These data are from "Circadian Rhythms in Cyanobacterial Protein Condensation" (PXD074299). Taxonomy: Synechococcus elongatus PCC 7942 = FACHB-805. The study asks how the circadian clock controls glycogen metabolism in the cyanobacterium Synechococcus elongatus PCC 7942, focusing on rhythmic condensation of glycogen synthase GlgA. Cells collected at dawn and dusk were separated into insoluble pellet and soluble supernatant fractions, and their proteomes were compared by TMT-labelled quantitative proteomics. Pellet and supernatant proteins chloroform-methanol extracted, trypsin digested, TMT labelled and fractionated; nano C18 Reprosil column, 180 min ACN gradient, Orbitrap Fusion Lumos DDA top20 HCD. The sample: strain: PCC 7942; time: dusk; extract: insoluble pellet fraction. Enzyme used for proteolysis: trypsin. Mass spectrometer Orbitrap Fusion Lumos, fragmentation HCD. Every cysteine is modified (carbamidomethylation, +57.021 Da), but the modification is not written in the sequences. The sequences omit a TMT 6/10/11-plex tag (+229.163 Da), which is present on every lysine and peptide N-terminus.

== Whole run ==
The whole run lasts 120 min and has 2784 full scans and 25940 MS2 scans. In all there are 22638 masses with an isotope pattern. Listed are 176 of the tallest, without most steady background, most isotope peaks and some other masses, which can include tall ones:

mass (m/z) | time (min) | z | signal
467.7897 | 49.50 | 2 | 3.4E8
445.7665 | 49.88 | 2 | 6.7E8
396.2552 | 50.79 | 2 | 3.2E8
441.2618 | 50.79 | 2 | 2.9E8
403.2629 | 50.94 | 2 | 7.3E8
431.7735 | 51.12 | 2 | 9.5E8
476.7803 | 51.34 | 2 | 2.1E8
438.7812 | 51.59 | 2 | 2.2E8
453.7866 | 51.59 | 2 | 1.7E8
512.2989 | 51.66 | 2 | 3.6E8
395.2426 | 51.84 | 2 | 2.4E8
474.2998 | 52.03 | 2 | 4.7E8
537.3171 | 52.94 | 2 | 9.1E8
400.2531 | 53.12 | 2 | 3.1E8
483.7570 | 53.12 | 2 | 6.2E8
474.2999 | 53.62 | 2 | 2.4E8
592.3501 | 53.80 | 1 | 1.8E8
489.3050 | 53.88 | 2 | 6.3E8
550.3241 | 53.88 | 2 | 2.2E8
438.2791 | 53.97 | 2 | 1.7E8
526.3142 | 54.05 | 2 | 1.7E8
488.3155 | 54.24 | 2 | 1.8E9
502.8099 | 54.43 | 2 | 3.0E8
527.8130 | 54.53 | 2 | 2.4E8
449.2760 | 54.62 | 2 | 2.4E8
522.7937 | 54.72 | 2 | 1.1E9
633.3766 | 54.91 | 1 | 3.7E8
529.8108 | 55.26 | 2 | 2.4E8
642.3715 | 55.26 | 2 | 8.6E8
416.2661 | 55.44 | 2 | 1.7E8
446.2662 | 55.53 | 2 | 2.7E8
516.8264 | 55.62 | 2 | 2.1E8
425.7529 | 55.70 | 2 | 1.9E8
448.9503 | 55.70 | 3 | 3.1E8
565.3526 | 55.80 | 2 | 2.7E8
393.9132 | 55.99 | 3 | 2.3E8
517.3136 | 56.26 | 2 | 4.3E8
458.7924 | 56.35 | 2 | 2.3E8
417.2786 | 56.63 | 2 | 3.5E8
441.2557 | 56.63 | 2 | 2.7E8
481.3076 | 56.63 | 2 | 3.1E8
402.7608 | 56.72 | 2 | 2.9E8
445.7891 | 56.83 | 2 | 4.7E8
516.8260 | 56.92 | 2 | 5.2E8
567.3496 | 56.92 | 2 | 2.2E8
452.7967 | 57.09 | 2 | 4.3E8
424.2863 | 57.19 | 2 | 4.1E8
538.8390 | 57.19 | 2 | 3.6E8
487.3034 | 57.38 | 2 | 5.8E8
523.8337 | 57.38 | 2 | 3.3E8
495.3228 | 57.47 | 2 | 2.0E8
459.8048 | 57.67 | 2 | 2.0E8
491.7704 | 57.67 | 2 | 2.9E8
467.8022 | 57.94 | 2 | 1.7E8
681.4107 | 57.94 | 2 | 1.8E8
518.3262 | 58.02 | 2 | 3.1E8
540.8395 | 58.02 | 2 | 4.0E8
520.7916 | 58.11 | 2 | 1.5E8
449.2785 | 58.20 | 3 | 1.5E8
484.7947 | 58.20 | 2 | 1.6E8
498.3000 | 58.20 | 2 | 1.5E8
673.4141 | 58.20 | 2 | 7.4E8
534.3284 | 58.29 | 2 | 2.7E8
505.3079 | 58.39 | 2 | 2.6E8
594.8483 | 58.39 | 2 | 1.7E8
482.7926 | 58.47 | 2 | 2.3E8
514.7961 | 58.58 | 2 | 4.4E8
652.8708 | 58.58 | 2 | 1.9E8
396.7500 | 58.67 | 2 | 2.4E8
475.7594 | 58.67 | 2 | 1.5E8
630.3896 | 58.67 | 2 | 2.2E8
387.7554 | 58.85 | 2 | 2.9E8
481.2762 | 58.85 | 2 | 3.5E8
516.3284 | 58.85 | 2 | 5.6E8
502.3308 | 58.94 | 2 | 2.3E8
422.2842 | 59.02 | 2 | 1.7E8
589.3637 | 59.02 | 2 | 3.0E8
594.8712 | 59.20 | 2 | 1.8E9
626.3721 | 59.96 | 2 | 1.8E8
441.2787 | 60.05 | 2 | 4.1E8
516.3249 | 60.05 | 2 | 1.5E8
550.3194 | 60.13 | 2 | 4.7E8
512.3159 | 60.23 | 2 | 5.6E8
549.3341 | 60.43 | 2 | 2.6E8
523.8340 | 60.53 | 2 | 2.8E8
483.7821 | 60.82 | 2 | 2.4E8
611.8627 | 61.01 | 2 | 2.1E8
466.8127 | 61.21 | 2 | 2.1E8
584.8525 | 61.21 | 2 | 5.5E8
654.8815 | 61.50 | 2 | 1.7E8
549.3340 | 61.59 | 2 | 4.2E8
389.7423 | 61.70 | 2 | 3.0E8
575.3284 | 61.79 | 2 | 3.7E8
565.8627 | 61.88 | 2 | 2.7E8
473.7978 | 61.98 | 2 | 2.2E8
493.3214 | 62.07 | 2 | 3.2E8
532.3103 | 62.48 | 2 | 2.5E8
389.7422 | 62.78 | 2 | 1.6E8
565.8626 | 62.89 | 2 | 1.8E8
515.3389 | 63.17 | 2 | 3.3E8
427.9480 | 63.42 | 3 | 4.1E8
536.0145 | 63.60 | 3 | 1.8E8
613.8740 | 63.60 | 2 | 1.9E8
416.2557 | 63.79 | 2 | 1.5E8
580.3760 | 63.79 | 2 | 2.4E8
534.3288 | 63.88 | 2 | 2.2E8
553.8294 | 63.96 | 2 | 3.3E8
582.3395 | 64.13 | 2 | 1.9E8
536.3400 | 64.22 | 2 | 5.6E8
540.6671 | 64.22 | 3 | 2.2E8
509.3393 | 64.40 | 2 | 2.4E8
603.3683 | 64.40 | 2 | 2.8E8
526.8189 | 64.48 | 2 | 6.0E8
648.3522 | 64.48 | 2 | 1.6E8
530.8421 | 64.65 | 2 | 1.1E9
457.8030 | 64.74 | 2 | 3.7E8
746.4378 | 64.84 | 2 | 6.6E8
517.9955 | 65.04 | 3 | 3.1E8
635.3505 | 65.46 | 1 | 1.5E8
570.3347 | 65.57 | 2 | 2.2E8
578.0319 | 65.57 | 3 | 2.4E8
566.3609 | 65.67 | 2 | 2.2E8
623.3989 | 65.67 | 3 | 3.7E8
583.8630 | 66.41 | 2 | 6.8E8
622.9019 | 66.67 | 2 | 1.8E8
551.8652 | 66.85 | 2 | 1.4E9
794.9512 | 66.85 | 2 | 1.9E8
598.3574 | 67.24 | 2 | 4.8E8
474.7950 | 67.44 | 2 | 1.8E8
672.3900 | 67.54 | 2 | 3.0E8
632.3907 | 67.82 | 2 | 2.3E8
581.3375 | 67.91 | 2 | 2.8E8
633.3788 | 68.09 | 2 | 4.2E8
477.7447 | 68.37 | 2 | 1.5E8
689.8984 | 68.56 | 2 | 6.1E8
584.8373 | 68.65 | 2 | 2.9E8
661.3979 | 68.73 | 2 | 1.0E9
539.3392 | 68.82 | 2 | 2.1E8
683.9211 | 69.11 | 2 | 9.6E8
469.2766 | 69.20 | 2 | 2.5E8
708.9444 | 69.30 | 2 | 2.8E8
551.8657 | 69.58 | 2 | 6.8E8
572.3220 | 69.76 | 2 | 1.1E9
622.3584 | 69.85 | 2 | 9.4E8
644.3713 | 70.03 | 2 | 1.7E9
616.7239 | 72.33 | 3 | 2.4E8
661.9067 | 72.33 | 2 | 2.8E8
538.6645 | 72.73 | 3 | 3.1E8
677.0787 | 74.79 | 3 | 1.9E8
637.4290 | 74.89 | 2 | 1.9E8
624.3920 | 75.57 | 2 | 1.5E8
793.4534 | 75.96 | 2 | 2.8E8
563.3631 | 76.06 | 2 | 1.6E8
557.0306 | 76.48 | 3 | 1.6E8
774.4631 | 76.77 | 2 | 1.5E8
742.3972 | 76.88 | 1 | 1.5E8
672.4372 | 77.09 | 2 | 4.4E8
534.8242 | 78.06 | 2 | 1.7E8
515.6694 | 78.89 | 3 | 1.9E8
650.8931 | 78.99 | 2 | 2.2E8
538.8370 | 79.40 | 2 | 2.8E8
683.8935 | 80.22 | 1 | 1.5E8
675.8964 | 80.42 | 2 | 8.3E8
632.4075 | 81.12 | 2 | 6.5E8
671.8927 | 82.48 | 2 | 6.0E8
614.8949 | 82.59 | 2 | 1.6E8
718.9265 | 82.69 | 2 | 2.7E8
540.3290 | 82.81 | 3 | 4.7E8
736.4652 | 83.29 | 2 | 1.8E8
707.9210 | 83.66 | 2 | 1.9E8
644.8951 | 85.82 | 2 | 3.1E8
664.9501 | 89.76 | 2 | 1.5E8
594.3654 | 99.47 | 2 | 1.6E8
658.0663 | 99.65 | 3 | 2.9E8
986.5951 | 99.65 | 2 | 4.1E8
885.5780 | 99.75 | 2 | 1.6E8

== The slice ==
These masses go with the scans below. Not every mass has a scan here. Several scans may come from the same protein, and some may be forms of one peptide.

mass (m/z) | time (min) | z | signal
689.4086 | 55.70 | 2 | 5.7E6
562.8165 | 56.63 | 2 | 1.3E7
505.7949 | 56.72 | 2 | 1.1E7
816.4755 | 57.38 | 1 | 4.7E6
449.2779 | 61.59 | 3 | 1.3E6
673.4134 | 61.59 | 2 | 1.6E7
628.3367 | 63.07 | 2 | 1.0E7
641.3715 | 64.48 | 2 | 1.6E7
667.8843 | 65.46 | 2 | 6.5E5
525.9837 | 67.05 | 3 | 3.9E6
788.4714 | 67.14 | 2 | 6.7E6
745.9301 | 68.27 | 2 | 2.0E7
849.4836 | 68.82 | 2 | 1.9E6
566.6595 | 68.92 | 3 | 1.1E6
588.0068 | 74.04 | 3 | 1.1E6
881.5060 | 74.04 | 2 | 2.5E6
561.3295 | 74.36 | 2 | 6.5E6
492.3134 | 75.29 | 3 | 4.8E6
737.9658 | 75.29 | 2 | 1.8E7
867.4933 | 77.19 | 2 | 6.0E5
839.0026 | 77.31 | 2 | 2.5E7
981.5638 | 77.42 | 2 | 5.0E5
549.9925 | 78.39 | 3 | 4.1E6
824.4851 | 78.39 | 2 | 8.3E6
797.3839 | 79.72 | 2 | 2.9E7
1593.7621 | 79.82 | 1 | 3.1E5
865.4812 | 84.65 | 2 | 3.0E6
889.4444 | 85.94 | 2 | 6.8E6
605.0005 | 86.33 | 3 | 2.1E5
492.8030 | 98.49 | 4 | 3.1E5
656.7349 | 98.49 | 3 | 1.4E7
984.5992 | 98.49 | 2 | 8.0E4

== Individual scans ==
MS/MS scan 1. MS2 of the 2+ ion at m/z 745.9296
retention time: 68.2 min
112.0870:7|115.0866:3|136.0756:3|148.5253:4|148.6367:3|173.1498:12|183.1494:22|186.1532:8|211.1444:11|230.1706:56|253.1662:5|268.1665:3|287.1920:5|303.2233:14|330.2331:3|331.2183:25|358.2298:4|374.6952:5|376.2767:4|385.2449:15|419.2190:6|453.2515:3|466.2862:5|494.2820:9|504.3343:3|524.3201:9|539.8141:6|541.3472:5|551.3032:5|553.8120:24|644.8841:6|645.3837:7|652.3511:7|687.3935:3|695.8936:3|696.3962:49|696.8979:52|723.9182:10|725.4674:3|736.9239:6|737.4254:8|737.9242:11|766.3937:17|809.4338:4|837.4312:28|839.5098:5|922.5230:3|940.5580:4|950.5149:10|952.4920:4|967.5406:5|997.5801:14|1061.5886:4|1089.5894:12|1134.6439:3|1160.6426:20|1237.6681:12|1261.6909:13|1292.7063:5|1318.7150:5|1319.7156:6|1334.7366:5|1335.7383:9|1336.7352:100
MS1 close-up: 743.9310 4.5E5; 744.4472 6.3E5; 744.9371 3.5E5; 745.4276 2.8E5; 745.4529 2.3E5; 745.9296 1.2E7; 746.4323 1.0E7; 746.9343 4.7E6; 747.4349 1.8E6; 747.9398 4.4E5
Proposed peptide: TYGTNAIRPIGV
Conf.: very high
Competing matches: none found
From: Uncharacterized protein (Synpcc7942_1434, Q31NA5)
Peaks accounted for: imm R-17 112.0870; imm Y 136.0756; cleaved tag 230.1706; int. PIG 268.1665; a1 303.2233; b1 331.2183; y4 385.2449; a2 466.2862; b2 494.2820; y5-17 524.3201; y5 541.3472; b3 551.3032; b8^2 553.8120; b4 652.3511; b11^2 687.3935; y7 725.4674; parent-18^2 736.9239; parent-18^2 isotope 737.4254; parent-18^2 2nd isotope 737.9242; b5 766.3937; a6 809.4338; b6 837.4312; y8 839.5098; a7 922.5230; y9 940.5580; b7 950.5149; y10 997.5801; b8-17 1089.5894; y11 1160.6426

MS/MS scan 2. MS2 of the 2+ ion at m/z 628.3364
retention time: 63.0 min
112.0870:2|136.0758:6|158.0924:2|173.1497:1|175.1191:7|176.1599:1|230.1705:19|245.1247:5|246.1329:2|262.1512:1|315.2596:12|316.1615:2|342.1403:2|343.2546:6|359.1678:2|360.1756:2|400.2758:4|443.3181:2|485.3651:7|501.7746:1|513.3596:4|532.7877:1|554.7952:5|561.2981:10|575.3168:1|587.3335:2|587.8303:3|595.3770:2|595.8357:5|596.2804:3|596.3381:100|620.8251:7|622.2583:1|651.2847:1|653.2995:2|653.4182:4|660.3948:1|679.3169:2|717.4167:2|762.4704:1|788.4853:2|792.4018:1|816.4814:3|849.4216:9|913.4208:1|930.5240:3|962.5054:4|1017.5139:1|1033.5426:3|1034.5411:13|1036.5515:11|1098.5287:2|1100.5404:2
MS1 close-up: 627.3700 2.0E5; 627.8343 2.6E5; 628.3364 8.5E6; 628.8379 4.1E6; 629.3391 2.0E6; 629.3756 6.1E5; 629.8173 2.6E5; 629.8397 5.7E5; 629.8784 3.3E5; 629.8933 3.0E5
Proposed peptide: IGLM(ox)GYNSR
Conf.: very high
Competing matches: none found
From: Alanine-glyoxylate aminotransferase (Synpcc7942_2160, Q31L79)
Peaks accounted for: imm R-17 112.0870; imm Y 136.0758; y1-17 158.0924; y1 175.1191; cleaved tag 230.1705; y2-17 245.1247; y2-17 isotope 246.1329; y2 262.1512; a1 315.2596; b1 343.2546; y3-17 359.1678; b2 400.2758; a3 485.3651; b3 513.3596; y5 596.2804; parent-64^2 596.3381; b5-64 653.4182; b4 660.3948; y6-64 679.3169; b5 717.4167; y7-64 792.4018; b6-64 816.4814; y8-64 849.4216; y8 913.4208; b7-64 930.5240

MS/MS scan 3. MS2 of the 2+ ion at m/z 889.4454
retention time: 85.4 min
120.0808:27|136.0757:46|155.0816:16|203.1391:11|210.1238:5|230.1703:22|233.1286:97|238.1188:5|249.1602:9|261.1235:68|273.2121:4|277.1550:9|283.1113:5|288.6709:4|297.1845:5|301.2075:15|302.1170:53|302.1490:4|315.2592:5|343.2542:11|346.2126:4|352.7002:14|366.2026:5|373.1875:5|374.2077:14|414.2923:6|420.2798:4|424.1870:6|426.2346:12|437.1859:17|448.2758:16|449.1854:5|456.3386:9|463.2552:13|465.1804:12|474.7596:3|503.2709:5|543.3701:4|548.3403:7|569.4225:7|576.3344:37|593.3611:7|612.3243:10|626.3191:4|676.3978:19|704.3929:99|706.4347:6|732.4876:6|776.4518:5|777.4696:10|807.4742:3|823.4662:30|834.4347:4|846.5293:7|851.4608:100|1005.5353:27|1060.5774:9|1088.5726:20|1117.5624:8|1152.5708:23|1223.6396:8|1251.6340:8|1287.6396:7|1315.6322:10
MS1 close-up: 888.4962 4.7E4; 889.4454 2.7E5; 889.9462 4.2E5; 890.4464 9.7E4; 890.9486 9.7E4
Proposed peptide: AFQQFPGM(ox)YPYLA
Conf.: very high
Competing matches: none found
From: Photosystem II extrinsic protein U (psbU, Q31M07)
Peaks accounted for: imm F 120.0808; imm Y 136.0757; int. PG 155.0816; y2 203.1391; cleaved tag 230.1703; int. YP-28 233.1286; int. YL-28 249.1602; int. YP 261.1235; a1 273.2121; int. YL 277.1550; b1 301.2075; int. PGM(ox) 302.1170; int. FPG 302.1490; y3 366.2026; int. QFP 373.1875; int. PYL 374.2077; a2 420.2798; int. YPY 424.1870; b2 448.2758; int. FPGM(ox) 449.1854; y4 463.2552; int. PGM(ox)Y 465.1804; a3 548.3403; b3 576.3344; y5 626.3191; a4 676.3978; b4 704.3929; a5 823.4662; b5-17 834.4347; b5 851.4608; b7 1005.5353; b8-64 1088.5726; b8 1152.5708; b9-64 1251.6340; a9 1287.6396; b9 1315.6322

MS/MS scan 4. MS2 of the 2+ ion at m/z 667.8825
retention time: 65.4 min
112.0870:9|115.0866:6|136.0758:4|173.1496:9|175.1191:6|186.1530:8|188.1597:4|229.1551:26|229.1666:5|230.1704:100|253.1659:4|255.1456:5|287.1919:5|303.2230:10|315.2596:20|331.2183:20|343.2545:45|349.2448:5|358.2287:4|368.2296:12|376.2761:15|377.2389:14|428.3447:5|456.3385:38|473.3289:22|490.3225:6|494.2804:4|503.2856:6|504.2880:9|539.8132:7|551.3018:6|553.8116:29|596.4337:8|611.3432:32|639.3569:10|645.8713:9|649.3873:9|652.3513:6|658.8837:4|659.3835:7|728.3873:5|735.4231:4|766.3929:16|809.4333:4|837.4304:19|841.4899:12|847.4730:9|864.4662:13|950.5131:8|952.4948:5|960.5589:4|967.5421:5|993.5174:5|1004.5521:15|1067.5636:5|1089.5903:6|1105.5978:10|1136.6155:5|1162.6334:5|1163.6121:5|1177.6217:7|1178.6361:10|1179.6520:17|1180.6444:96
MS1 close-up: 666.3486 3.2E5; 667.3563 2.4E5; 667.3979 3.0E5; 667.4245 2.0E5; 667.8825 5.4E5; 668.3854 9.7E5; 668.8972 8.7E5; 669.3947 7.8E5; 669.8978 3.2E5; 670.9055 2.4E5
Against scan 1, this peptide measures about 156.09 Da lighter. Recurring here: that scan's b1, b2, b3, b4, b5, b6, b7 and b8^2. Moved by the same mass: scan 1's y4 to 229.1551 (y2 here), y10 to 841.4899 (y8 here), y11 to 1004.5521 (y9 here).
Proposed peptide: TYGTNAIRPI
Conf.: very high
Competing matches: none found
From: Uncharacterized protein (Synpcc7942_1434, Q31NA5)
Peaks accounted for: imm R-17 112.0870; imm Y 136.0758; y2 229.1551; cleaved tag 230.1704; a1 303.2230; b1 331.2183; y3-17 368.2296; b2 494.2804; b3 551.3018; b8^2 553.8116; b4 652.3513; parent-18^2 658.8837; parent-18^2 isotope 659.3835; b5 766.3929; a6 809.4333; b6 837.4304; y8 841.4899; b7 950.5131; y9 1004.5521; b8-17 1089.5903

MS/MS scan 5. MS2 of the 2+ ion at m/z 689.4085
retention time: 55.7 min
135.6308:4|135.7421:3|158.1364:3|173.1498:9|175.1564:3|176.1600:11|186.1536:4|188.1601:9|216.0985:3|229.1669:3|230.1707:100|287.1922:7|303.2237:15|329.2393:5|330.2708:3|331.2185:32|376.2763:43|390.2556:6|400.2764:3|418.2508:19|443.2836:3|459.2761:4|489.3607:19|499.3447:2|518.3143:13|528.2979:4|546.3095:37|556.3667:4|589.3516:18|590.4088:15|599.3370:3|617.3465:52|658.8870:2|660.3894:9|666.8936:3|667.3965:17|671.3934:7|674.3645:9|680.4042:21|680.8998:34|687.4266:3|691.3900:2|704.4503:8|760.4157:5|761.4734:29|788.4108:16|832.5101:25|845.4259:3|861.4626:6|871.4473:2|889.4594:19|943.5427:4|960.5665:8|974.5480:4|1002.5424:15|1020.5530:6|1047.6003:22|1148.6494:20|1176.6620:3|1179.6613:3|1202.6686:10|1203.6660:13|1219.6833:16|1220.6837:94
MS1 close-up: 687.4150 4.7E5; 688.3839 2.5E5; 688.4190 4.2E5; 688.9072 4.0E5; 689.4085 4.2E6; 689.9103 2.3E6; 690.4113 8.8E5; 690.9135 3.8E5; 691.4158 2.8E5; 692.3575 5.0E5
Proposed peptide: TSQAGNTLK
Conf.: very high
Competing matches: none found
From: Oxalate decarboxylase (Synpcc7942_2388, Q31KK1)
Peaks accounted for: int. SQ 216.0985; cleaved tag 230.1707; a1 303.2237; b1 331.2185; y1 376.2763; a2 390.2556; b2 418.2508; y2 489.3607; a3 518.3143; b3-18 528.2979; b3 546.3095; a4 589.3516; y3 590.4088; b4-18 599.3370; b4 617.3465; b5 674.3645; parent-18^2 680.4042; parent-17^2 680.8998; y4-17 687.4266; y4 704.4503; a6 760.4157; y5 761.4734; b6 788.4108; y6 832.5101; a7 861.4626; b7-18 871.4473; b7 889.4594; y7-17 943.5427; y7 960.5665; a8 974.5480; b8 1002.5424; y8 1047.6003

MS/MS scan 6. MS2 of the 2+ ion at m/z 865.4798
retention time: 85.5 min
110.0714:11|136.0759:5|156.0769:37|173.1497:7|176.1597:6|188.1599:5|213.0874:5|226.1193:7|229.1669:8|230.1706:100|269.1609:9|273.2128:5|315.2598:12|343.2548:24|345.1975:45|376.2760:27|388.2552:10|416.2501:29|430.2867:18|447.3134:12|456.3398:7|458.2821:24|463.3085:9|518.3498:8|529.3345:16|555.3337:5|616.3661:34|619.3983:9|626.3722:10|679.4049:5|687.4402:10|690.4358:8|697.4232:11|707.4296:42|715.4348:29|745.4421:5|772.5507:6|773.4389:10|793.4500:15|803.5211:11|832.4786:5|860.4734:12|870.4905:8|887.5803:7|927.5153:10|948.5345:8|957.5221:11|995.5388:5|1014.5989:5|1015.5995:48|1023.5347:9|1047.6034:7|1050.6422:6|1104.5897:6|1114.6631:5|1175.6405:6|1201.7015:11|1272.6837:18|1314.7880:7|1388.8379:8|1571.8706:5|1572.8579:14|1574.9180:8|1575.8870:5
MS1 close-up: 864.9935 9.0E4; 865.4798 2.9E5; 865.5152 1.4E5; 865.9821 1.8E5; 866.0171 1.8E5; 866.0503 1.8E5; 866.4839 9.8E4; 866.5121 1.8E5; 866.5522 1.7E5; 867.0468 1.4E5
Proposed peptide: DLPAFSYPFSK
Conf.: very high
Competing matches: none found
From: Oxalate decarboxylase (Synpcc7942_2388, Q31KK1)
Peaks accounted for: imm Y 136.0759; cleaved tag 230.1706; b1 345.1975; y1 376.2760; a2 430.2867; b2 458.2821; y2 463.3085; b3 555.3337; b4 626.3722; y4 707.4296; a5 745.4421; b5 773.4389; a6 832.4786; b6 860.4734; y5 870.4905; y6 957.5221; a7 995.5388; b7 1023.5347; y7 1104.5897; y8 1175.6405; y9 1272.6837

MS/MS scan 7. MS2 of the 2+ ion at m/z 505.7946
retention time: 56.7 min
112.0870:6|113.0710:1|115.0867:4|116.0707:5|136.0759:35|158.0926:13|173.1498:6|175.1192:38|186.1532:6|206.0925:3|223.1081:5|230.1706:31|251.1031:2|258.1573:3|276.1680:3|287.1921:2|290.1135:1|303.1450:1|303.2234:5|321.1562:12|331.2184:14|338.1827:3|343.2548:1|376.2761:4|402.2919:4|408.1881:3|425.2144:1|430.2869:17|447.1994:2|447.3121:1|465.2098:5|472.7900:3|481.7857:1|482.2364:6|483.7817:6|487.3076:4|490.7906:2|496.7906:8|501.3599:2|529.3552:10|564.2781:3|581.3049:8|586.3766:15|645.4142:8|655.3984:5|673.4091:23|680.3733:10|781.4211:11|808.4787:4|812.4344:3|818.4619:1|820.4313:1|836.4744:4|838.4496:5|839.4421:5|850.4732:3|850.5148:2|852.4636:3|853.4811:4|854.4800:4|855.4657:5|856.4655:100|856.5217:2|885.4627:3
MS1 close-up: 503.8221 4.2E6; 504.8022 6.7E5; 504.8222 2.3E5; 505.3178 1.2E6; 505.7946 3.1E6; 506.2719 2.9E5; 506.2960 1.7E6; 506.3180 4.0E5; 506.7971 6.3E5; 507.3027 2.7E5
Proposed peptide: TVVGSYR
Conf.: very high
Competing matches: none found
From: Uncharacterized protein (Synpcc7942_1434, Q31NA5)
Peaks accounted for: imm R-17 112.0870; imm Y 136.0759; y1-17 158.0926; y1 175.1192; int. SY-28 223.1081; cleaved tag 230.1706; int. SY 251.1031; a1 303.2234; y2-17 321.1562; b1 331.2184; y2 338.1827; a2 402.2919; y3-17 408.1881; y3 425.2144; b2 430.2869; y4-17 465.2098; y4 482.2364; parent-18^2 496.7906; a3 501.3599; b3 529.3552; y5-17 564.2781; y5 581.3049; b4 586.3766; a5 645.4142; b5-18 655.3984; b5 673.4091; y6 680.3733; a6 808.4787; b6-18 818.4619; b6 836.4744

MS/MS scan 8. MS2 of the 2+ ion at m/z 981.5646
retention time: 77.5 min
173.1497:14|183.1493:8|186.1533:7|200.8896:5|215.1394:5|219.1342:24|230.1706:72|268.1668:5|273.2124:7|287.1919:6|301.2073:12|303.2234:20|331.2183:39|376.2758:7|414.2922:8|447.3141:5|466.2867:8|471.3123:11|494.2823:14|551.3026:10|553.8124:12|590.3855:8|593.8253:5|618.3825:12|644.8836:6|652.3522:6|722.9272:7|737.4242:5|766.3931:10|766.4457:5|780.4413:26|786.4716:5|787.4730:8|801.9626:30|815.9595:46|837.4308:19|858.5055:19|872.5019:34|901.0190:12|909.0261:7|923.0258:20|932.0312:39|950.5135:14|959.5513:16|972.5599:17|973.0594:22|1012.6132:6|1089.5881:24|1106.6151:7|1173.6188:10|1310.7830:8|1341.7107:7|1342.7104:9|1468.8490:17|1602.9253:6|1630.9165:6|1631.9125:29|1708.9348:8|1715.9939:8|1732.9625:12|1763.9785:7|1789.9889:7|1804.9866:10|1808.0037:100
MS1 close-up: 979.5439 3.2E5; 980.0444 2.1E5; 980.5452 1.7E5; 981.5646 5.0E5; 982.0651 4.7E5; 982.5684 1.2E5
Compared with scan 1, this peptide measures about 471.27 Da heavier. Shared peaks include that scan's b1, b2, b3, b4, b5, b6, b7 and b8^2. Moved by the same mass, divided by the ion's charge: that scan's b11^2 to 923.0258 (b16^2 here), y5 to 1012.6132 (y10 here), y8 to 1310.7830 (y13 here), y10 to 1468.8490 (y15 here), y11 to 1631.9125 (y16 here).
Proposed peptide: TYGTNAIRPIGVSAITV
Conf.: very high
Competing matches: none found
From: Uncharacterized protein (Synpcc7942_1434, Q31NA5)
Peaks accounted for: int. IT 215.1394; y2 219.1342; cleaved tag 230.1706; int. PIG 268.1668; a1 303.2234; b1 331.2183; a2 466.2867; b2 494.2823; b3 551.3026; b8^2 553.8124; b9-17^2 593.8253; b4 652.3522; b5 766.3931; b13^2 780.4413; b14^2 815.9595; b6 837.4308; b15^2 872.5019; b16^2 923.0258; b7 950.5135; parent-18^2 972.5599; parent-17^2 973.0594; y10 1012.6132; b8-17 1089.5881; b8 1106.6151; y13 1310.7830; y15 1468.8490; a14 1602.9253; b14 1630.9165; y16 1631.9125

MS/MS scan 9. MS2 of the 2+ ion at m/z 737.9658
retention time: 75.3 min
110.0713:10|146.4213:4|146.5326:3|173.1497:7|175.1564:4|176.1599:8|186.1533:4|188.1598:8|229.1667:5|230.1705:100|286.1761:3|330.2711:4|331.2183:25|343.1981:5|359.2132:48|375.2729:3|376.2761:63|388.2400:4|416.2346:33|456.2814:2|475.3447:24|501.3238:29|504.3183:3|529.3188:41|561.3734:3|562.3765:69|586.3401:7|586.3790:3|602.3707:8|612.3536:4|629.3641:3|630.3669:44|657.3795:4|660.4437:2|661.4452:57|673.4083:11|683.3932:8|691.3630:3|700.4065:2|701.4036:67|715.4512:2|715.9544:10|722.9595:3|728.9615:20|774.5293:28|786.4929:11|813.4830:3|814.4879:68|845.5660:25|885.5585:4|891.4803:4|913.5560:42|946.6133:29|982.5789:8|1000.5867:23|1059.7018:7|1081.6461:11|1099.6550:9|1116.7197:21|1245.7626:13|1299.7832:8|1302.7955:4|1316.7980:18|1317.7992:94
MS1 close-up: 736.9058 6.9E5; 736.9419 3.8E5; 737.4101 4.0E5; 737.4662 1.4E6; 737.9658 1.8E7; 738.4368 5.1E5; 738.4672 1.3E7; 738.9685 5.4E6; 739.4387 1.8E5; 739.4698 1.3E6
Proposed peptide: EGLTAIVSVK
Conf.: very high
Competing matches: none found
From: DNA gyrase subunit B (SEB0035, Q8GIT7)
Peaks accounted for: cleaved tag 230.1705; int. LTA 286.1761; a1 331.2183; int. GLTA 343.1981; b1 359.2132; y1 376.2761; a2 388.2400; b2 416.2346; y2 475.3447; a3 501.3238; b3 529.3188; y3 562.3765; a4 602.3707; b4-18 612.3536; b4 630.3669; y4 661.4452; a5 673.4083; b5-18 683.3932; b5 701.4036; parent-18^2 728.9615; y5 774.5293; a6 786.4929; b6 814.4879; y6 845.5660; a7 885.5585; b7 913.5560; y7 946.6133; b8-18 982.5789; b8 1000.5867; y8 1059.7018; b9-18 1081.6461; b9 1099.6550; y9 1116.7197

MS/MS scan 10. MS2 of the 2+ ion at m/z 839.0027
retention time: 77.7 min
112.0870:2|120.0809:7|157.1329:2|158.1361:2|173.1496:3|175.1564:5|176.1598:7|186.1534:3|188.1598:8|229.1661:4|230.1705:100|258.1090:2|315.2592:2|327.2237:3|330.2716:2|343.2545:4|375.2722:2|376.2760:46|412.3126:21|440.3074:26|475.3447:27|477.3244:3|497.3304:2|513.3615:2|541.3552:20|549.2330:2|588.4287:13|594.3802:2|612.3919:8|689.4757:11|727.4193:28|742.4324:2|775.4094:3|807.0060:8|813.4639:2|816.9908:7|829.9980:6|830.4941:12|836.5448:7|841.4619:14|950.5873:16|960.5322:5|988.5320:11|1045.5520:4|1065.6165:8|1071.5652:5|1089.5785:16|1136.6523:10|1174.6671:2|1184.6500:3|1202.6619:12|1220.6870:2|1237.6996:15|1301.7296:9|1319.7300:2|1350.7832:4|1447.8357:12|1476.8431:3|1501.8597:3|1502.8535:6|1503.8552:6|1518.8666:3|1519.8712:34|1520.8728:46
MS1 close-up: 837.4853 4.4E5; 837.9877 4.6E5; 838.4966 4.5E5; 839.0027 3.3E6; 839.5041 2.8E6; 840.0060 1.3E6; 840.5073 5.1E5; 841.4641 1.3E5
Proposed peptide: PITADNFTIVK
Conf.: very high
Competing matches: none found
From: Uncharacterized protein (Synpcc7942_1434, Q31NA5)
Peaks accounted for: imm F 120.0809; cleaved tag 230.1705; b1 327.2237; y1 376.2760; a2 412.3126; b2 440.3074; y2 475.3447; a3 513.3615; b3 541.3552; y3 588.4287; b4-18 594.3802; b4 612.3919; y4 689.4757; b5 727.4193; a6 813.4639; parent-18^2 829.9980; parent-17^2 830.4941; y5 836.5448; b6 841.4619; y6 950.5873; a7 960.5322; b7 988.5320; y7 1065.6165; b8-18 1071.5652; b8 1089.5785; y8 1136.6523; a9 1174.6671; b9-18 1184.6500; b9 1202.6619; y9 1237.6996; b10 1301.7296; y10 1350.7832

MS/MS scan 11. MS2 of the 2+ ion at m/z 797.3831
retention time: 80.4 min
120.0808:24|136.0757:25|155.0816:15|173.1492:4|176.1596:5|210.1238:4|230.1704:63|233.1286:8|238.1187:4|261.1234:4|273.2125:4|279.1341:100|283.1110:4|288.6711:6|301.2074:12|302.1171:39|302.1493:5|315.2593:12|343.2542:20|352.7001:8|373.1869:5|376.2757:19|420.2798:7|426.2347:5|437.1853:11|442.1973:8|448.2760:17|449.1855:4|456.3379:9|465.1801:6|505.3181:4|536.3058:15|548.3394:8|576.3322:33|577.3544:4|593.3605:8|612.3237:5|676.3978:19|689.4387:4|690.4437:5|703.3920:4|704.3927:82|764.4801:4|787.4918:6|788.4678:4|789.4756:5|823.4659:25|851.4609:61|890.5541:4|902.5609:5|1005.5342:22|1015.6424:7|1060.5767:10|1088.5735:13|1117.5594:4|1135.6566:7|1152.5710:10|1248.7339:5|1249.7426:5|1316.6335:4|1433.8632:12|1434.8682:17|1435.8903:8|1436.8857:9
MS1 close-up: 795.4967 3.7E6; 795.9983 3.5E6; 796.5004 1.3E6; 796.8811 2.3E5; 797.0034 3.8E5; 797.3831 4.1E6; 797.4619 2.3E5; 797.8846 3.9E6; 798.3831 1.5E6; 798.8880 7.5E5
Relative to scan 3, the neutral mass is about 184.12 Da lighter. Recurring here: scan 3's b1, b2, b3, b4, b5, b7 and b8. Moved by the same mass: scan 3's y4 to 279.1341 (y2 here), y5 to 442.1973 (y3 here).
Proposed peptide: AFQQFPGM(ox)YPY
Conf.: high
Competing matches: AFQQFP(ox)GMYPY [very low]
Positional isomers that this scan does not fully resolve.
From: Photosystem II extrinsic protein U (psbU, Q31M07)
Peaks accounted for (top candidate): imm F 120.0808; imm Y 136.0757; int. PG 155.0816; cleaved tag 230.1704; y2-18 261.1234; a1 273.2125; y2 279.1341; b1 301.2074; int. PGM(ox) 302.1171; int. FPG 302.1493; int. QFP 373.1869; a2 420.2798; y3 442.1973; b2 448.2760; int. FPGM(ox) 449.1855; int. PGM(ox)Y 465.1801; a3 548.3394; b3 576.3322; a4 676.3978; b4 704.3927; a5 823.4659; b5 851.4609; b7 1005.5342; b8-64 1088.5735; b8 1152.5710

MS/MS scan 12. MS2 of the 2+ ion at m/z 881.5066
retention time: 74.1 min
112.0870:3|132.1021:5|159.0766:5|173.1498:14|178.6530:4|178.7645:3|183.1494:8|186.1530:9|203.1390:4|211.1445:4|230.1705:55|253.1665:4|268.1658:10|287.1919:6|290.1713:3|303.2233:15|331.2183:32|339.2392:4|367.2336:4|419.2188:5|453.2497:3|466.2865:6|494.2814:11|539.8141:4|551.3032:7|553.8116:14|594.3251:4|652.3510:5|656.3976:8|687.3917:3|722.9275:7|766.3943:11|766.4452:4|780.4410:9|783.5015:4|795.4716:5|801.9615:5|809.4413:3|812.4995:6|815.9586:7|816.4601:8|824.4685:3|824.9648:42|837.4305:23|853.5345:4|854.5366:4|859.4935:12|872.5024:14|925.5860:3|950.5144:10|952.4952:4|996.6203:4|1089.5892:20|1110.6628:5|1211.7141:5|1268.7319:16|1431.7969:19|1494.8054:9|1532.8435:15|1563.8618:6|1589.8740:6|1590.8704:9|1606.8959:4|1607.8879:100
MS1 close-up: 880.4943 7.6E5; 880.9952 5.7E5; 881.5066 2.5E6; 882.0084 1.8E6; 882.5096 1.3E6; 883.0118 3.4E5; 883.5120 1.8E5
Compared with scan 8, the neutral mass is about 200.12 Da lighter. Shared peaks include scan 8's b3, b4, b5, b6, b7, b8^2, b13^2 and b14^2. Moved by the same mass: scan 8's y10 to 812.4995 (y8 here), y13 to 1110.6628 (y11 here), y15 to 1268.7319 (y13 here), y16 to 1431.7969 (y14 here).
Proposed peptide: TYGTNAIRPIGVSAI
Conf.: very high
Competing matches: none found
From: Uncharacterized protein (Synpcc7942_1434, Q31NA5)
Peaks accounted for: imm R-17 112.0870; y1 132.1021; int. GT 159.0766; int. PI-28 183.1494; y2 203.1390; int. PI 211.1445; cleaved tag 230.1705; int. PIG 268.1658; y3 290.1713; a1 303.2233; b1 331.2183; int. PIGV 367.2336; a2 466.2865; b2 494.2814; b3 551.3032; b8^2 553.8116; b4 652.3510; y7 656.3976; b11^2 687.3917; b5 766.3943; b13^2 780.4410; y8-17 795.4716; a6 809.4413; y8 812.4995; b14^2 815.9586; b14^2 isotope 816.4601; b6 837.4305; parent-18^2 872.5024; y9 925.5860; b7 950.5144; y10 996.6203; b8-17 1089.5892; y11 1110.6628; y12 1211.7141; y13 1268.7319; y14 1431.7969

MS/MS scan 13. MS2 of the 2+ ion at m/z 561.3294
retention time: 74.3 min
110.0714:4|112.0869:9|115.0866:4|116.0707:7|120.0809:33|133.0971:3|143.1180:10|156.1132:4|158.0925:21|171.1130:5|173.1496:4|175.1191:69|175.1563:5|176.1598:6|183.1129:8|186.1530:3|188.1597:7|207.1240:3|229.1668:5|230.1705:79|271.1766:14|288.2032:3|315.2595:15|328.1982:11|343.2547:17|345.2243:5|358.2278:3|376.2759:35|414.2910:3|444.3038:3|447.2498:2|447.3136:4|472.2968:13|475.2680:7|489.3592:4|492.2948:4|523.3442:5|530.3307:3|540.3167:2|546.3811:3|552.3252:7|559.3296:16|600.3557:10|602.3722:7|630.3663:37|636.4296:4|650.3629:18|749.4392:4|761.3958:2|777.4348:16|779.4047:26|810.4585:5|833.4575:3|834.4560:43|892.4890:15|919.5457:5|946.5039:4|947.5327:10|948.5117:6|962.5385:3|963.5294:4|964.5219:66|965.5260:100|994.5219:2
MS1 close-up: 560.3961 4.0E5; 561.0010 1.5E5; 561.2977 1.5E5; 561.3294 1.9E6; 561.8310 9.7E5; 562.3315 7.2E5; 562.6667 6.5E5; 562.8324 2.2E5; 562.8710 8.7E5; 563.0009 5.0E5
Proposed peptide: IESAFGLR
Conf.: very high
Competing matches: none found
From: Uncharacterized protein (Synpcc7942_1434, Q31NA5)
Peaks accounted for: imm R-17 112.0869; imm F 120.0809; int. GL-28 143.1180; y1-17 158.0925; int. GL 171.1130; y1 175.1191; cleaved tag 230.1705; y2-17 271.1766; y2 288.2032; a1 315.2595; y3-17 328.1982; b1 343.2547; y3 345.2243; a2 444.3038; b2 472.2968; y4-17 475.2680; y4 492.2948; parent-18^2 552.3252; b3 559.3296; a4 602.3722; b4 630.3663; y6 650.3629; a5 749.4392; y7-18 761.3958; b5 777.4348; y7 779.4047; b6 834.4560; a7 919.5457; b7 947.5327

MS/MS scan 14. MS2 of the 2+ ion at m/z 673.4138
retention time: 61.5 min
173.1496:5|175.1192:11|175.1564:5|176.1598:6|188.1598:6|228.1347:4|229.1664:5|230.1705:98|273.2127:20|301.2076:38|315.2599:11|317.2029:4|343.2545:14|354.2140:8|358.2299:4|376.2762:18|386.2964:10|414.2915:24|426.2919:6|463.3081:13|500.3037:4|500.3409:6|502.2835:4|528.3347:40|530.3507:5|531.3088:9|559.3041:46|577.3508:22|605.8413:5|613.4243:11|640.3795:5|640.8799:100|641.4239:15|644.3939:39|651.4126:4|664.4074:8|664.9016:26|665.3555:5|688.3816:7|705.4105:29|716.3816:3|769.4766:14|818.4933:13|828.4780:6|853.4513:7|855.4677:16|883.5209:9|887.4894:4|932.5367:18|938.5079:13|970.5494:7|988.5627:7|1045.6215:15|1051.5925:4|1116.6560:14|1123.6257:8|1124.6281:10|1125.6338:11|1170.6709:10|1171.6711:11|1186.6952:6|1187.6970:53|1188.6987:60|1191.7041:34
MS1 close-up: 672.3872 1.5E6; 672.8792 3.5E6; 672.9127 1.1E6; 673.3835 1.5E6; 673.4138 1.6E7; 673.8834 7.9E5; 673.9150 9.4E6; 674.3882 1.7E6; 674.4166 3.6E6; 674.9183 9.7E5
Proposed peptide: ALNIQNSK
Conf.: very high
Competing matches: none found
From: Phosphate-binding protein (Synpcc7942_2444, Q31KE5)
Peaks accounted for: cleaved tag 230.1705; a1 273.2127; b1 301.2076; y1 376.2762; a2 386.2964; b2 414.2915; y2 463.3081; a3 500.3409; b3 528.3347; y3 577.3508; a4 613.4243; b4 641.4239; parent-18^2 664.4074; parent-17^2 664.9016; y4-17 688.3816; y4 705.4105; b5 769.4766; y5 818.4933; b6 883.5209; y6 932.5367; b7 970.5494; y7 1045.6215

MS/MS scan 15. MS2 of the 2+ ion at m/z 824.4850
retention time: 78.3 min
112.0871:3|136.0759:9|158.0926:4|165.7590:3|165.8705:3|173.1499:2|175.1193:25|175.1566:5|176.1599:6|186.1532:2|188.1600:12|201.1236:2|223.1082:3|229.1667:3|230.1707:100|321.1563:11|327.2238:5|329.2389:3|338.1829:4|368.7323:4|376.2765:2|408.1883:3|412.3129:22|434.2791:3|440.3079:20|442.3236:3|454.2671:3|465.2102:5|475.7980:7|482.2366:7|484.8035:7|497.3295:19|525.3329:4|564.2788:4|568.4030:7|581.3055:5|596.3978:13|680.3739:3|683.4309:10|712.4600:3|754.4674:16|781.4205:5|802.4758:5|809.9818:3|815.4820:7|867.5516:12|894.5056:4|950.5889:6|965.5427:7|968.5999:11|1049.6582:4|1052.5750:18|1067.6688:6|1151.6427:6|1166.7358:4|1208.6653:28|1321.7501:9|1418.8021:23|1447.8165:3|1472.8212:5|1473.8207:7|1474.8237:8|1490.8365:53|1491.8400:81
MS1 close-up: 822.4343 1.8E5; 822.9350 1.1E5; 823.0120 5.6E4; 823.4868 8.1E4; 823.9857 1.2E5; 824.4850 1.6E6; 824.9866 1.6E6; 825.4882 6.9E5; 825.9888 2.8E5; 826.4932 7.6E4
Compared with scan 7, this peptide measures about 637.38 Da heavier. Shared peaks include scan 7's y1, y2, y4, y5 and y6. Moved by the same mass: scan 7's b1 to 968.5999 (b8 here), b2 to 1067.6688 (b9 here), b3 to 1166.7358 (b10 here).
Proposed peptide: PIGVSAITVVGSYR
Conf.: very high
Competing matches: none found
From: Uncharacterized protein (Synpcc7942_1434, Q31NA5)
Peaks accounted for: imm R-17 112.0871; imm Y 136.0759; y1-17 158.0926; y1 175.1193; int. TV 201.1236; cleaved tag 230.1707; y2-17 321.1563; b1 327.2238; y2 338.1829; y3-17 408.1883; a2 412.3129; b2 440.3079; y4-17 465.2102; y4 482.2366; b3 497.3295; y5-17 564.2788; a4 568.4030; y5 581.3055; b4 596.3978; y6 680.3739; b5 683.4309; b6 754.4674; y7 781.4205; parent-18^2 815.4820; b7 867.5516; y8 894.5056; b8-18 950.5889; y9 965.5427; b8 968.5999; b9-18 1049.6582; y10 1052.5750; b9 1067.6688; y11 1151.6427; b10 1166.7358; y12 1208.6653; y13 1321.7501

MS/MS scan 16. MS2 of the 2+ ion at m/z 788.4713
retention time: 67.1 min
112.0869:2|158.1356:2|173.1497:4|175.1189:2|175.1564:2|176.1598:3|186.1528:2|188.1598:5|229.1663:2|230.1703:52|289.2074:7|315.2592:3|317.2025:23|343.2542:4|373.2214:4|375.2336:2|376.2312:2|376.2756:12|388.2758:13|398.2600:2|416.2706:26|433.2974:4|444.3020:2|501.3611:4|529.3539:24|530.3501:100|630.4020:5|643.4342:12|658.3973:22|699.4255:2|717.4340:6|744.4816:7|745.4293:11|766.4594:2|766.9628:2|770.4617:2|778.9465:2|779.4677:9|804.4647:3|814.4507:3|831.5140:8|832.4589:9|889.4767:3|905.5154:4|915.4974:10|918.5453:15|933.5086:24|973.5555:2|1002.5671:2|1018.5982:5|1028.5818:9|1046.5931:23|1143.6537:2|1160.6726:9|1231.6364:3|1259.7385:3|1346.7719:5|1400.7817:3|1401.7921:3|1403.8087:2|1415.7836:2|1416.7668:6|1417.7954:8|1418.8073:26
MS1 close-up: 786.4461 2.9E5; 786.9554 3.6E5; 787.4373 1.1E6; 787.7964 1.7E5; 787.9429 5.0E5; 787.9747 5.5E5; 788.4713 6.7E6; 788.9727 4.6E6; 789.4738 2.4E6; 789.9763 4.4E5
Proposed peptide: SVLESSTLPGK
Conf.: very high
Competing matches: none found
From: DNA gyrase subunit B (SEB0035, Q8GIT7)
Peaks accounted for: cleaved tag 230.1703; a1 289.2074; b1 317.2025; y1 376.2756; a2 388.2758; b2-18 398.2600; b2 416.2706; y2 433.2974; a3 501.3611; b3 529.3539; y3 530.3501; a4 630.4020; y4 643.4342; b4 658.3973; a5 717.4340; y5 744.4816; b5 745.4293; parent-18^2 779.4677; a6 804.4647; b6-18 814.4507; y6 831.5140; b6 832.4589; a7 905.5154; b7-18 915.4974; y7 918.5453; b7 933.5086; a8 1018.5982; b8-18 1028.5818; b8 1046.5931; b9 1143.6537; y9 1160.6726; y10 1259.7385

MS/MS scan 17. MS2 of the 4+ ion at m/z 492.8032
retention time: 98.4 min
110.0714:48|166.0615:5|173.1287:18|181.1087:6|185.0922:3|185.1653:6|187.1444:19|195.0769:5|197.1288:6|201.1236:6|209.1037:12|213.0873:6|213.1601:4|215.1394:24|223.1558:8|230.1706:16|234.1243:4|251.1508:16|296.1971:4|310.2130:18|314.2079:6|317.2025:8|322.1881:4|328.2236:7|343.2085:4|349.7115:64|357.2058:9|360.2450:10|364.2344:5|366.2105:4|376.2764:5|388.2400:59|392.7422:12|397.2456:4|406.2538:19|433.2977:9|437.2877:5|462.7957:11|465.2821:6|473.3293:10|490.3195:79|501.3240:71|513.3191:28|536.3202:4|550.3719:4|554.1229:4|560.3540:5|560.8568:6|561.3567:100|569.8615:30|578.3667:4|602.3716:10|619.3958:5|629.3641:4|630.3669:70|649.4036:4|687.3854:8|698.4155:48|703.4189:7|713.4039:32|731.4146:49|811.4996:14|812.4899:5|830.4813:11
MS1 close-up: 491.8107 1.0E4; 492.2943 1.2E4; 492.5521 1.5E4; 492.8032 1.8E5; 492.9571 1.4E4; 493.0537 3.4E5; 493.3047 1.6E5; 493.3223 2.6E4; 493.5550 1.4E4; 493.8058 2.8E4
Proposed peptide: SALETVLTILHAGGK
Conf.: very high
Competing matches: none found
From: DNA gyrase subunit B (SEB0035, Q8GIT7)
Peaks accounted for: imm H 110.0714; int. TV-28 173.1287; int. HA-28 181.1087; int. VL-28 185.1653; int. LT-28 187.1444; int. LT-18 197.1288; int. TV 201.1236; int. HA 209.1037; int. VL 213.1601; int. LT 215.1394; int. LH-28 223.1558; cleaved tag 230.1706; int. LH 251.1508; int. TVL-18 296.1971; int. LTI-18 310.2130; int. TVL 314.2079; b1 317.2025; int. LHA 322.1881; int. LTI 328.2236; y5^2 349.7115; a2 360.2450; int. ILH 364.2344; y1 376.2764; b2 388.2400; y6^2 406.2538; y2 433.2977; y7^2 462.7957; int. TILH 465.2821; a3 473.3293; y3 490.3195; b3 501.3240; y8^2 513.3191; y9-18^2 560.8568; y4 561.3567; y9^2 569.8615; a4 602.3716; y10^2 619.3958; b4 630.3669; y5 698.4155; a5 703.4189; b5-18 713.4039; b5 731.4146; y6 811.4996; y6 isotope 812.4899; b6 830.4813

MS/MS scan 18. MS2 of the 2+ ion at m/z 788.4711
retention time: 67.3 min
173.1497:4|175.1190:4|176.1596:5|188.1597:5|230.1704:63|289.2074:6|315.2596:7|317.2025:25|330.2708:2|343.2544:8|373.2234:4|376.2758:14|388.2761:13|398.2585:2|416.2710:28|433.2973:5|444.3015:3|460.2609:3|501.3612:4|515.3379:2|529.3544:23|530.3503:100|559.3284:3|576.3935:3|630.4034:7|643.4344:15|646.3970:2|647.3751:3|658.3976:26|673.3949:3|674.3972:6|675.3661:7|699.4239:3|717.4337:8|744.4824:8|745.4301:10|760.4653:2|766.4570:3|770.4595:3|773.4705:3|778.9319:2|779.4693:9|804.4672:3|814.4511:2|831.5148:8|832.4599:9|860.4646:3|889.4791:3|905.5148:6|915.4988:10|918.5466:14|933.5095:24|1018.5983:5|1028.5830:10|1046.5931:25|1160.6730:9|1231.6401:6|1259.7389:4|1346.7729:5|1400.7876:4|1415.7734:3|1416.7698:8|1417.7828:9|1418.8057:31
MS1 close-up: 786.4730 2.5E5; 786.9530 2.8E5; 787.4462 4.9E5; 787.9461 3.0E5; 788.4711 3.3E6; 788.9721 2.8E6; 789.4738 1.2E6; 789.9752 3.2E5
Same precursor as scan 16 and at about the same time. The peaks in common include scan 16's y2, y3, y4, y5, y6, y7, y9 and y10.
Proposed peptide: SVLESSTLPGK
Conf.: very high
Competing matches: none found
From: DNA gyrase subunit B (SEB0035, Q8GIT7)
Peaks accounted for: cleaved tag 230.1704; a1 289.2074; b1 317.2025; y1 376.2758; a2 388.2761; b2-18 398.2585; b2 416.2710; y2 433.2973; a3 501.3612; b3 529.3544; y3 530.3503; a4 630.4034; y4 643.4344; b4 658.3976; a5 717.4337; y5 744.4824; b5 745.4301; parent-18^2 779.4693; a6 804.4672; b6-18 814.4511; y6 831.5148; b6 832.4599; a7 905.5148; b7-18 915.4988; y7 918.5466; b7 933.5095; a8 1018.5983; b8-18 1028.5830; b8 1046.5931; y9 1160.6730; y10 1259.7389

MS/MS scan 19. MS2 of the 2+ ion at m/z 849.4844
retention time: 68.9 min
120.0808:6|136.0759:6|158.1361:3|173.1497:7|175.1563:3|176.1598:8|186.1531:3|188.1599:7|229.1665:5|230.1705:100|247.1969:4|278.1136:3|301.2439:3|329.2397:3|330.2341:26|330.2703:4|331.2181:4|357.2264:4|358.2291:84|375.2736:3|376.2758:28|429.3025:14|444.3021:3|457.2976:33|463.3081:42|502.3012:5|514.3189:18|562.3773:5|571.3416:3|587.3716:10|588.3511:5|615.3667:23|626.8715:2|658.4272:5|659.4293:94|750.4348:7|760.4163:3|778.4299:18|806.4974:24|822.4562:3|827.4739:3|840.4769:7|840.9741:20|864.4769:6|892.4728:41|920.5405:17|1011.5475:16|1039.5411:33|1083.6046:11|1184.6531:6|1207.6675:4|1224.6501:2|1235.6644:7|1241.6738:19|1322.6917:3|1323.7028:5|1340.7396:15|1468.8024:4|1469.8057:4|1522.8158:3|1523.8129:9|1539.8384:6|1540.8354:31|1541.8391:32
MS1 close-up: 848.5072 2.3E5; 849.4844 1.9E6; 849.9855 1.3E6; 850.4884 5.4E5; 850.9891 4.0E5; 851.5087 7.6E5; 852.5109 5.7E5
Proposed peptide: QVGTYNFPVSK
Conf.: very high
Competing matches: none found
From: Oxalate decarboxylase (Synpcc7942_2388, Q31KK1)
Peaks accounted for: imm F 120.0808; imm Y 136.0759; cleaved tag 230.1705; int. YN 278.1136; a1 330.2341; b1 358.2291; y1 376.2758; a2 429.3025; b2 457.2976; y2 463.3081; b3 514.3189; y3 562.3773; a4 587.3716; b4 615.3667; y4 659.4293; a5 750.4348; b5-18 760.4163; b5 778.4299; y5 806.4974; parent-18^2 840.4769; parent-17^2 840.9741; a6 864.4769; b6 892.4728; y6 920.5405; a7 1011.5475; b7 1039.5411; y7 1083.6046; y8 1184.6531; a9 1207.6675; y9-17 1224.6501; b9 1235.6644; y9 1241.6738; b10 1322.6917; y10 1340.7396

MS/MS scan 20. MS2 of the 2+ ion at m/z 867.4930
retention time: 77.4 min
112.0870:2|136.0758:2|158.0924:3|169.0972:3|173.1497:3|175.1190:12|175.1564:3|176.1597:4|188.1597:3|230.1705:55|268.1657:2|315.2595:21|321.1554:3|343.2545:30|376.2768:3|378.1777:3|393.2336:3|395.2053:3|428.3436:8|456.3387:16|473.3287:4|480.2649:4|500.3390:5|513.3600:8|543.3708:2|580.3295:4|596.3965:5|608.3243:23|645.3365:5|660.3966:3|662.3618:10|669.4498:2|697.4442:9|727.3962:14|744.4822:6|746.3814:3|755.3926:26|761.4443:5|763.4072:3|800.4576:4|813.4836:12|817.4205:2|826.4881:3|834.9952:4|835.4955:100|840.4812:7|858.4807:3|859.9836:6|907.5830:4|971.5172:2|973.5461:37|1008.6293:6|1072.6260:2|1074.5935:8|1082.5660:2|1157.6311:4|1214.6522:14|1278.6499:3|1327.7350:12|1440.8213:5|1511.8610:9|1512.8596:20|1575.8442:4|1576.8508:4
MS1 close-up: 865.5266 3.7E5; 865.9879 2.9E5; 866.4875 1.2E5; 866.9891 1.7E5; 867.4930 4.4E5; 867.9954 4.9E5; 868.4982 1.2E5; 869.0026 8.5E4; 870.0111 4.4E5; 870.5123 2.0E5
Proposed peptide: LLGM(ox)TPLTPAVGYR
Conf.: very high
Competing matches: none found
From: BioF2-like acetyltransferase domain-containing protein (Synpcc7942_1187, Q31P02)
Peaks accounted for: imm R-17 112.0870; imm Y 136.0758; y1-17 158.0924; y1 175.1190; cleaved tag 230.1705; int. PAV 268.1657; a1 315.2595; y2-17 321.1554; b1 343.2545; y3-17 378.1777; y3 395.2053; a2 428.3436; b2 456.3387; b3 513.3600; b4-64 596.3965; y6-17 645.3365; b4 660.3966; y6 662.3618; b5-64 697.4442; y7-17 746.3814; b5 761.4443; y7 763.4072; parent-64^2 835.4955; b6-18 840.4812; b7-64 907.5830; y9 973.5461; b8-64 1008.6293; b8 1072.6260; y10 1074.5935; y11-64 1157.6311; y12-64 1214.6522; y12 1278.6499; y13-64 1327.7350

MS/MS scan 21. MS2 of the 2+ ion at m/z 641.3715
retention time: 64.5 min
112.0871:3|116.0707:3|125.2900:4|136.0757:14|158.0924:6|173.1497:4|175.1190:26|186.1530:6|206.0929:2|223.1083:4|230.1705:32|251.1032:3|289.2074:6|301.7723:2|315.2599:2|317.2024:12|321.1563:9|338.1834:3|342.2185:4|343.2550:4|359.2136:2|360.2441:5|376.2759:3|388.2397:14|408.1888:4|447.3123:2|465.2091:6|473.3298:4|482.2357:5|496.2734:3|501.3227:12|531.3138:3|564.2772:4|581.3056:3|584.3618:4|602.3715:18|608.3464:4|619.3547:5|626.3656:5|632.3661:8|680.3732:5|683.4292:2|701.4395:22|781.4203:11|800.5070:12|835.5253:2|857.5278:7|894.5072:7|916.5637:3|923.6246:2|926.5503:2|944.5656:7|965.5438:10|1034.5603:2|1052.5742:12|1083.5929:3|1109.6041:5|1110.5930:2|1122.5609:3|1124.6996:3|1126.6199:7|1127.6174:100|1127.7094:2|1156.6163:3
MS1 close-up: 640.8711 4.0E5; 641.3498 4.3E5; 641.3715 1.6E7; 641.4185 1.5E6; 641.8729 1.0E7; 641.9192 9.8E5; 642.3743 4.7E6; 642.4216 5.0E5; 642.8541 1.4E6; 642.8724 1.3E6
Relative to scan 7, this peptide measures about 271.15 Da heavier. Shared peaks include scan 7's y1, y2, y4, y5 and y6. Moved by the same mass: that scan's b1 to 602.3715 (b4 here), b2 to 701.4395 (b5 here), b3 to 800.5070 (b6 here), b4 to 857.5278 (b7 here), b5 to 944.5656 (b8 here).
Proposed peptide: SAITVVGSYR
Conf.: very high
Competing matches: none found
From: Uncharacterized protein (Synpcc7942_1434, Q31NA5)
Peaks accounted for: imm R-17 112.0871; imm Y 136.0757; y1-17 158.0924; y1 175.1190; int. SY-28 223.1083; cleaved tag 230.1705; int. SY 251.1032; a1 289.2074; b1 317.2024; y2-17 321.1563; y2 338.1834; a2 360.2441; b2 388.2397; y3-17 408.1888; y4-17 465.2091; a3 473.3298; y4 482.2357; b3 501.3227; y5-17 564.2772; y5 581.3056; b4-18 584.3618; b4 602.3715; parent-18^2 632.3661; y6 680.3732; b5-18 683.4292; b5 701.4395; y7 781.4203; b6 800.5070; b7 857.5278; y8 894.5072; a8 916.5637; b8-18 926.5503; b8 944.5656; y9 965.5438

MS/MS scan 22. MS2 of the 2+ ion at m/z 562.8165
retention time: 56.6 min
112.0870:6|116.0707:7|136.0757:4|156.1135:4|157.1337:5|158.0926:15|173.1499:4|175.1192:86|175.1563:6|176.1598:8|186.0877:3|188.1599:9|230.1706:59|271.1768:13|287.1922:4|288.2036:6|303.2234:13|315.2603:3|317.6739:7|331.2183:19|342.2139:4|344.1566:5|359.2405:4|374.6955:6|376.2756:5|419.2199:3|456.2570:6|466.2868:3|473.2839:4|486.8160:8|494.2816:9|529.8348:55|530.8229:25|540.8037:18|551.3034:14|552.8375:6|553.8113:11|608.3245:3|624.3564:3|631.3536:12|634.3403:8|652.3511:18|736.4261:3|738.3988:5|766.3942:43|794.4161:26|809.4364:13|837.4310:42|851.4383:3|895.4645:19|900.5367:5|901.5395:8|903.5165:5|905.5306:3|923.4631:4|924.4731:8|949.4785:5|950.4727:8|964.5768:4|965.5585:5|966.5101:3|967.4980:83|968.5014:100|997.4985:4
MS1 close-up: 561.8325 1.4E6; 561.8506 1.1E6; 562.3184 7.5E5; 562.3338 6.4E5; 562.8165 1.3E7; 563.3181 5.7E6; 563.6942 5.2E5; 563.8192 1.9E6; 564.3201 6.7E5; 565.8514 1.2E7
Relative to scan 4, this peptide measures about 210.13 Da lighter. Shared peaks include that scan's b1, b2, b3, b4, b5 and b6. Shifted by that mass: scan 4's y8 to 631.3536 (y6 here), y9 to 794.4161 (y7 here).
Proposed peptide: TYGTNAIR
Conf.: very high
Competing matches: none found
From: Uncharacterized protein (Synpcc7942_1434, Q31NA5)
Peaks accounted for: imm R-17 112.0870; imm Y 136.0757; y1-17 158.0926; y1 175.1192; cleaved tag 230.1706; y2-17 271.1768; y2 288.2036; a1 303.2234; b1 331.2183; y3-17 342.2139; int. GTNA 344.1566; y3 359.2405; y4-17 456.2570; a2 466.2868; y4 473.2839; b2 494.2816; b3 551.3034; parent-18^2 553.8113; a4 624.3564; y6 631.3536; b4-18 634.3403; b4 652.3511; a5 738.3988; b5 766.3942; y7 794.4161; a6 809.4364; b6 837.4310

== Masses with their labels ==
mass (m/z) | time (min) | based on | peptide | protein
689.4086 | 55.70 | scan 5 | TSQAGNTLK | Oxalate decarboxylase (Q31KK1)
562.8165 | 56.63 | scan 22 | TYGTNAIR | Uncharacterized protein (Q31NA5)
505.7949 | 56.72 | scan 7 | TVVGSYR | Uncharacterized protein (Q31NA5)
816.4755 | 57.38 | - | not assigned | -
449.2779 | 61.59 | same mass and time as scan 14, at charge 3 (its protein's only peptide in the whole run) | ALNIQNSK | Phosphate-binding protein (Q31KE5) (rests on one peptide)
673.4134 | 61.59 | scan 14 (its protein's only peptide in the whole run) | ALNIQNSK | Phosphate-binding protein (Q31KE5) (rests on one peptide)
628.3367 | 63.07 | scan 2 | IGLM(ox)GYNSR | Alanine-glyoxylate aminotransferase (Q31L79)
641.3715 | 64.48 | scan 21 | SAITVVGSYR | Uncharacterized protein (Q31NA5)
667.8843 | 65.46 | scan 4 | TYGTNAIRPI | Uncharacterized protein (Q31NA5)
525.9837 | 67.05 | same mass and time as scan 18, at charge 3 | SVLESSTLPGK | DNA gyrase subunit B (Q8GIT7)
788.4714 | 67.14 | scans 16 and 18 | SVLESSTLPGK | DNA gyrase subunit B (Q8GIT7)
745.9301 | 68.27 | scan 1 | TYGTNAIRPIGV | Uncharacterized protein (Q31NA5)
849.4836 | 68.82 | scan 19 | QVGTYNFPVSK | Oxalate decarboxylase (Q31KK1)
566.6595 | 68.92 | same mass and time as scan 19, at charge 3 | QVGTYNFPVSK | Oxalate decarboxylase (Q31KK1)
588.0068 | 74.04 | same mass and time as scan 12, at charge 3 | TYGTNAIRPIGVSAI | Uncharacterized protein (Q31NA5)
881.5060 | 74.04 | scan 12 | TYGTNAIRPIGVSAI | Uncharacterized protein (Q31NA5)
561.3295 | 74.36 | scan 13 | IESAFGLR | Uncharacterized protein (Q31NA5)
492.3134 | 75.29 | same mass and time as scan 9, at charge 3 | EGLTAIVSVK | DNA gyrase subunit B (Q8GIT7)
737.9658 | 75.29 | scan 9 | EGLTAIVSVK | DNA gyrase subunit B (Q8GIT7)
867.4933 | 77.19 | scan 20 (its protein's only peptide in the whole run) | LLGM(ox)TPLTPAVGYR | BioF2-like acetyltransferase domain-containing protein (Q31P02) (rests on one peptide)
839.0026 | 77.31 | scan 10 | PITADNFTIVK | Uncharacterized protein (Q31NA5)
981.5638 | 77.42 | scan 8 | TYGTNAIRPIGVSAITV | Uncharacterized protein (Q31NA5)
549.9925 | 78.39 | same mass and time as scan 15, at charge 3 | PIGVSAITVVGSYR | Uncharacterized protein (Q31NA5)
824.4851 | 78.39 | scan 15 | PIGVSAITVVGSYR | Uncharacterized protein (Q31NA5)
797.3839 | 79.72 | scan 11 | AFQQFPGM(ox)YPY (site uncertain) | psbU
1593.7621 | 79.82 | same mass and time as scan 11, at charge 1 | AFQQFPGM(ox)YPY (site uncertain) | psbU
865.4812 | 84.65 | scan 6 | DLPAFSYPFSK | Oxalate decarboxylase (Q31KK1)
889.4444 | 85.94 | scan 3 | AFQQFPGM(ox)YPYLA | psbU
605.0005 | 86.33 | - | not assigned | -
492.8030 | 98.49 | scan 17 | SALETVLTILHAGGK | DNA gyrase subunit B (Q8GIT7)
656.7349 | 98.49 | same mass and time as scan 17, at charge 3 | SALETVLTILHAGGK | DNA gyrase subunit B (Q8GIT7)
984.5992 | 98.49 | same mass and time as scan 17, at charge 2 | SALETVLTILHAGGK | DNA gyrase subunit B (Q8GIT7)

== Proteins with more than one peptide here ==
- Scans 1, 4, 7, 8, 10, 12, 13, 15, 21 and 22: 10 peptides of Uncharacterized protein (Synpcc7942_1434, Q31NA5). These scans cover residues 116-137, 143-153 and 173-180 of its 199 residues.
- Scans 3 and 11: 2 peptides of Photosystem II extrinsic protein U (psbU, Q31M07). These scans cover residues 67-79 of its 136 residues.
- Scans 5, 6 and 19: 3 peptides of Oxalate decarboxylase (Synpcc7942_2388, Q31KK1). These scans cover residues 46-56, 69-79 and 243-251 of its 389 residues.
- Scans 9, 16, 17 and 18: 3 peptides of DNA gyrase subunit B (SEB0035, Q8GIT7). These scans cover residues 88-102, 325-334 and 404-414 of its 645 residues.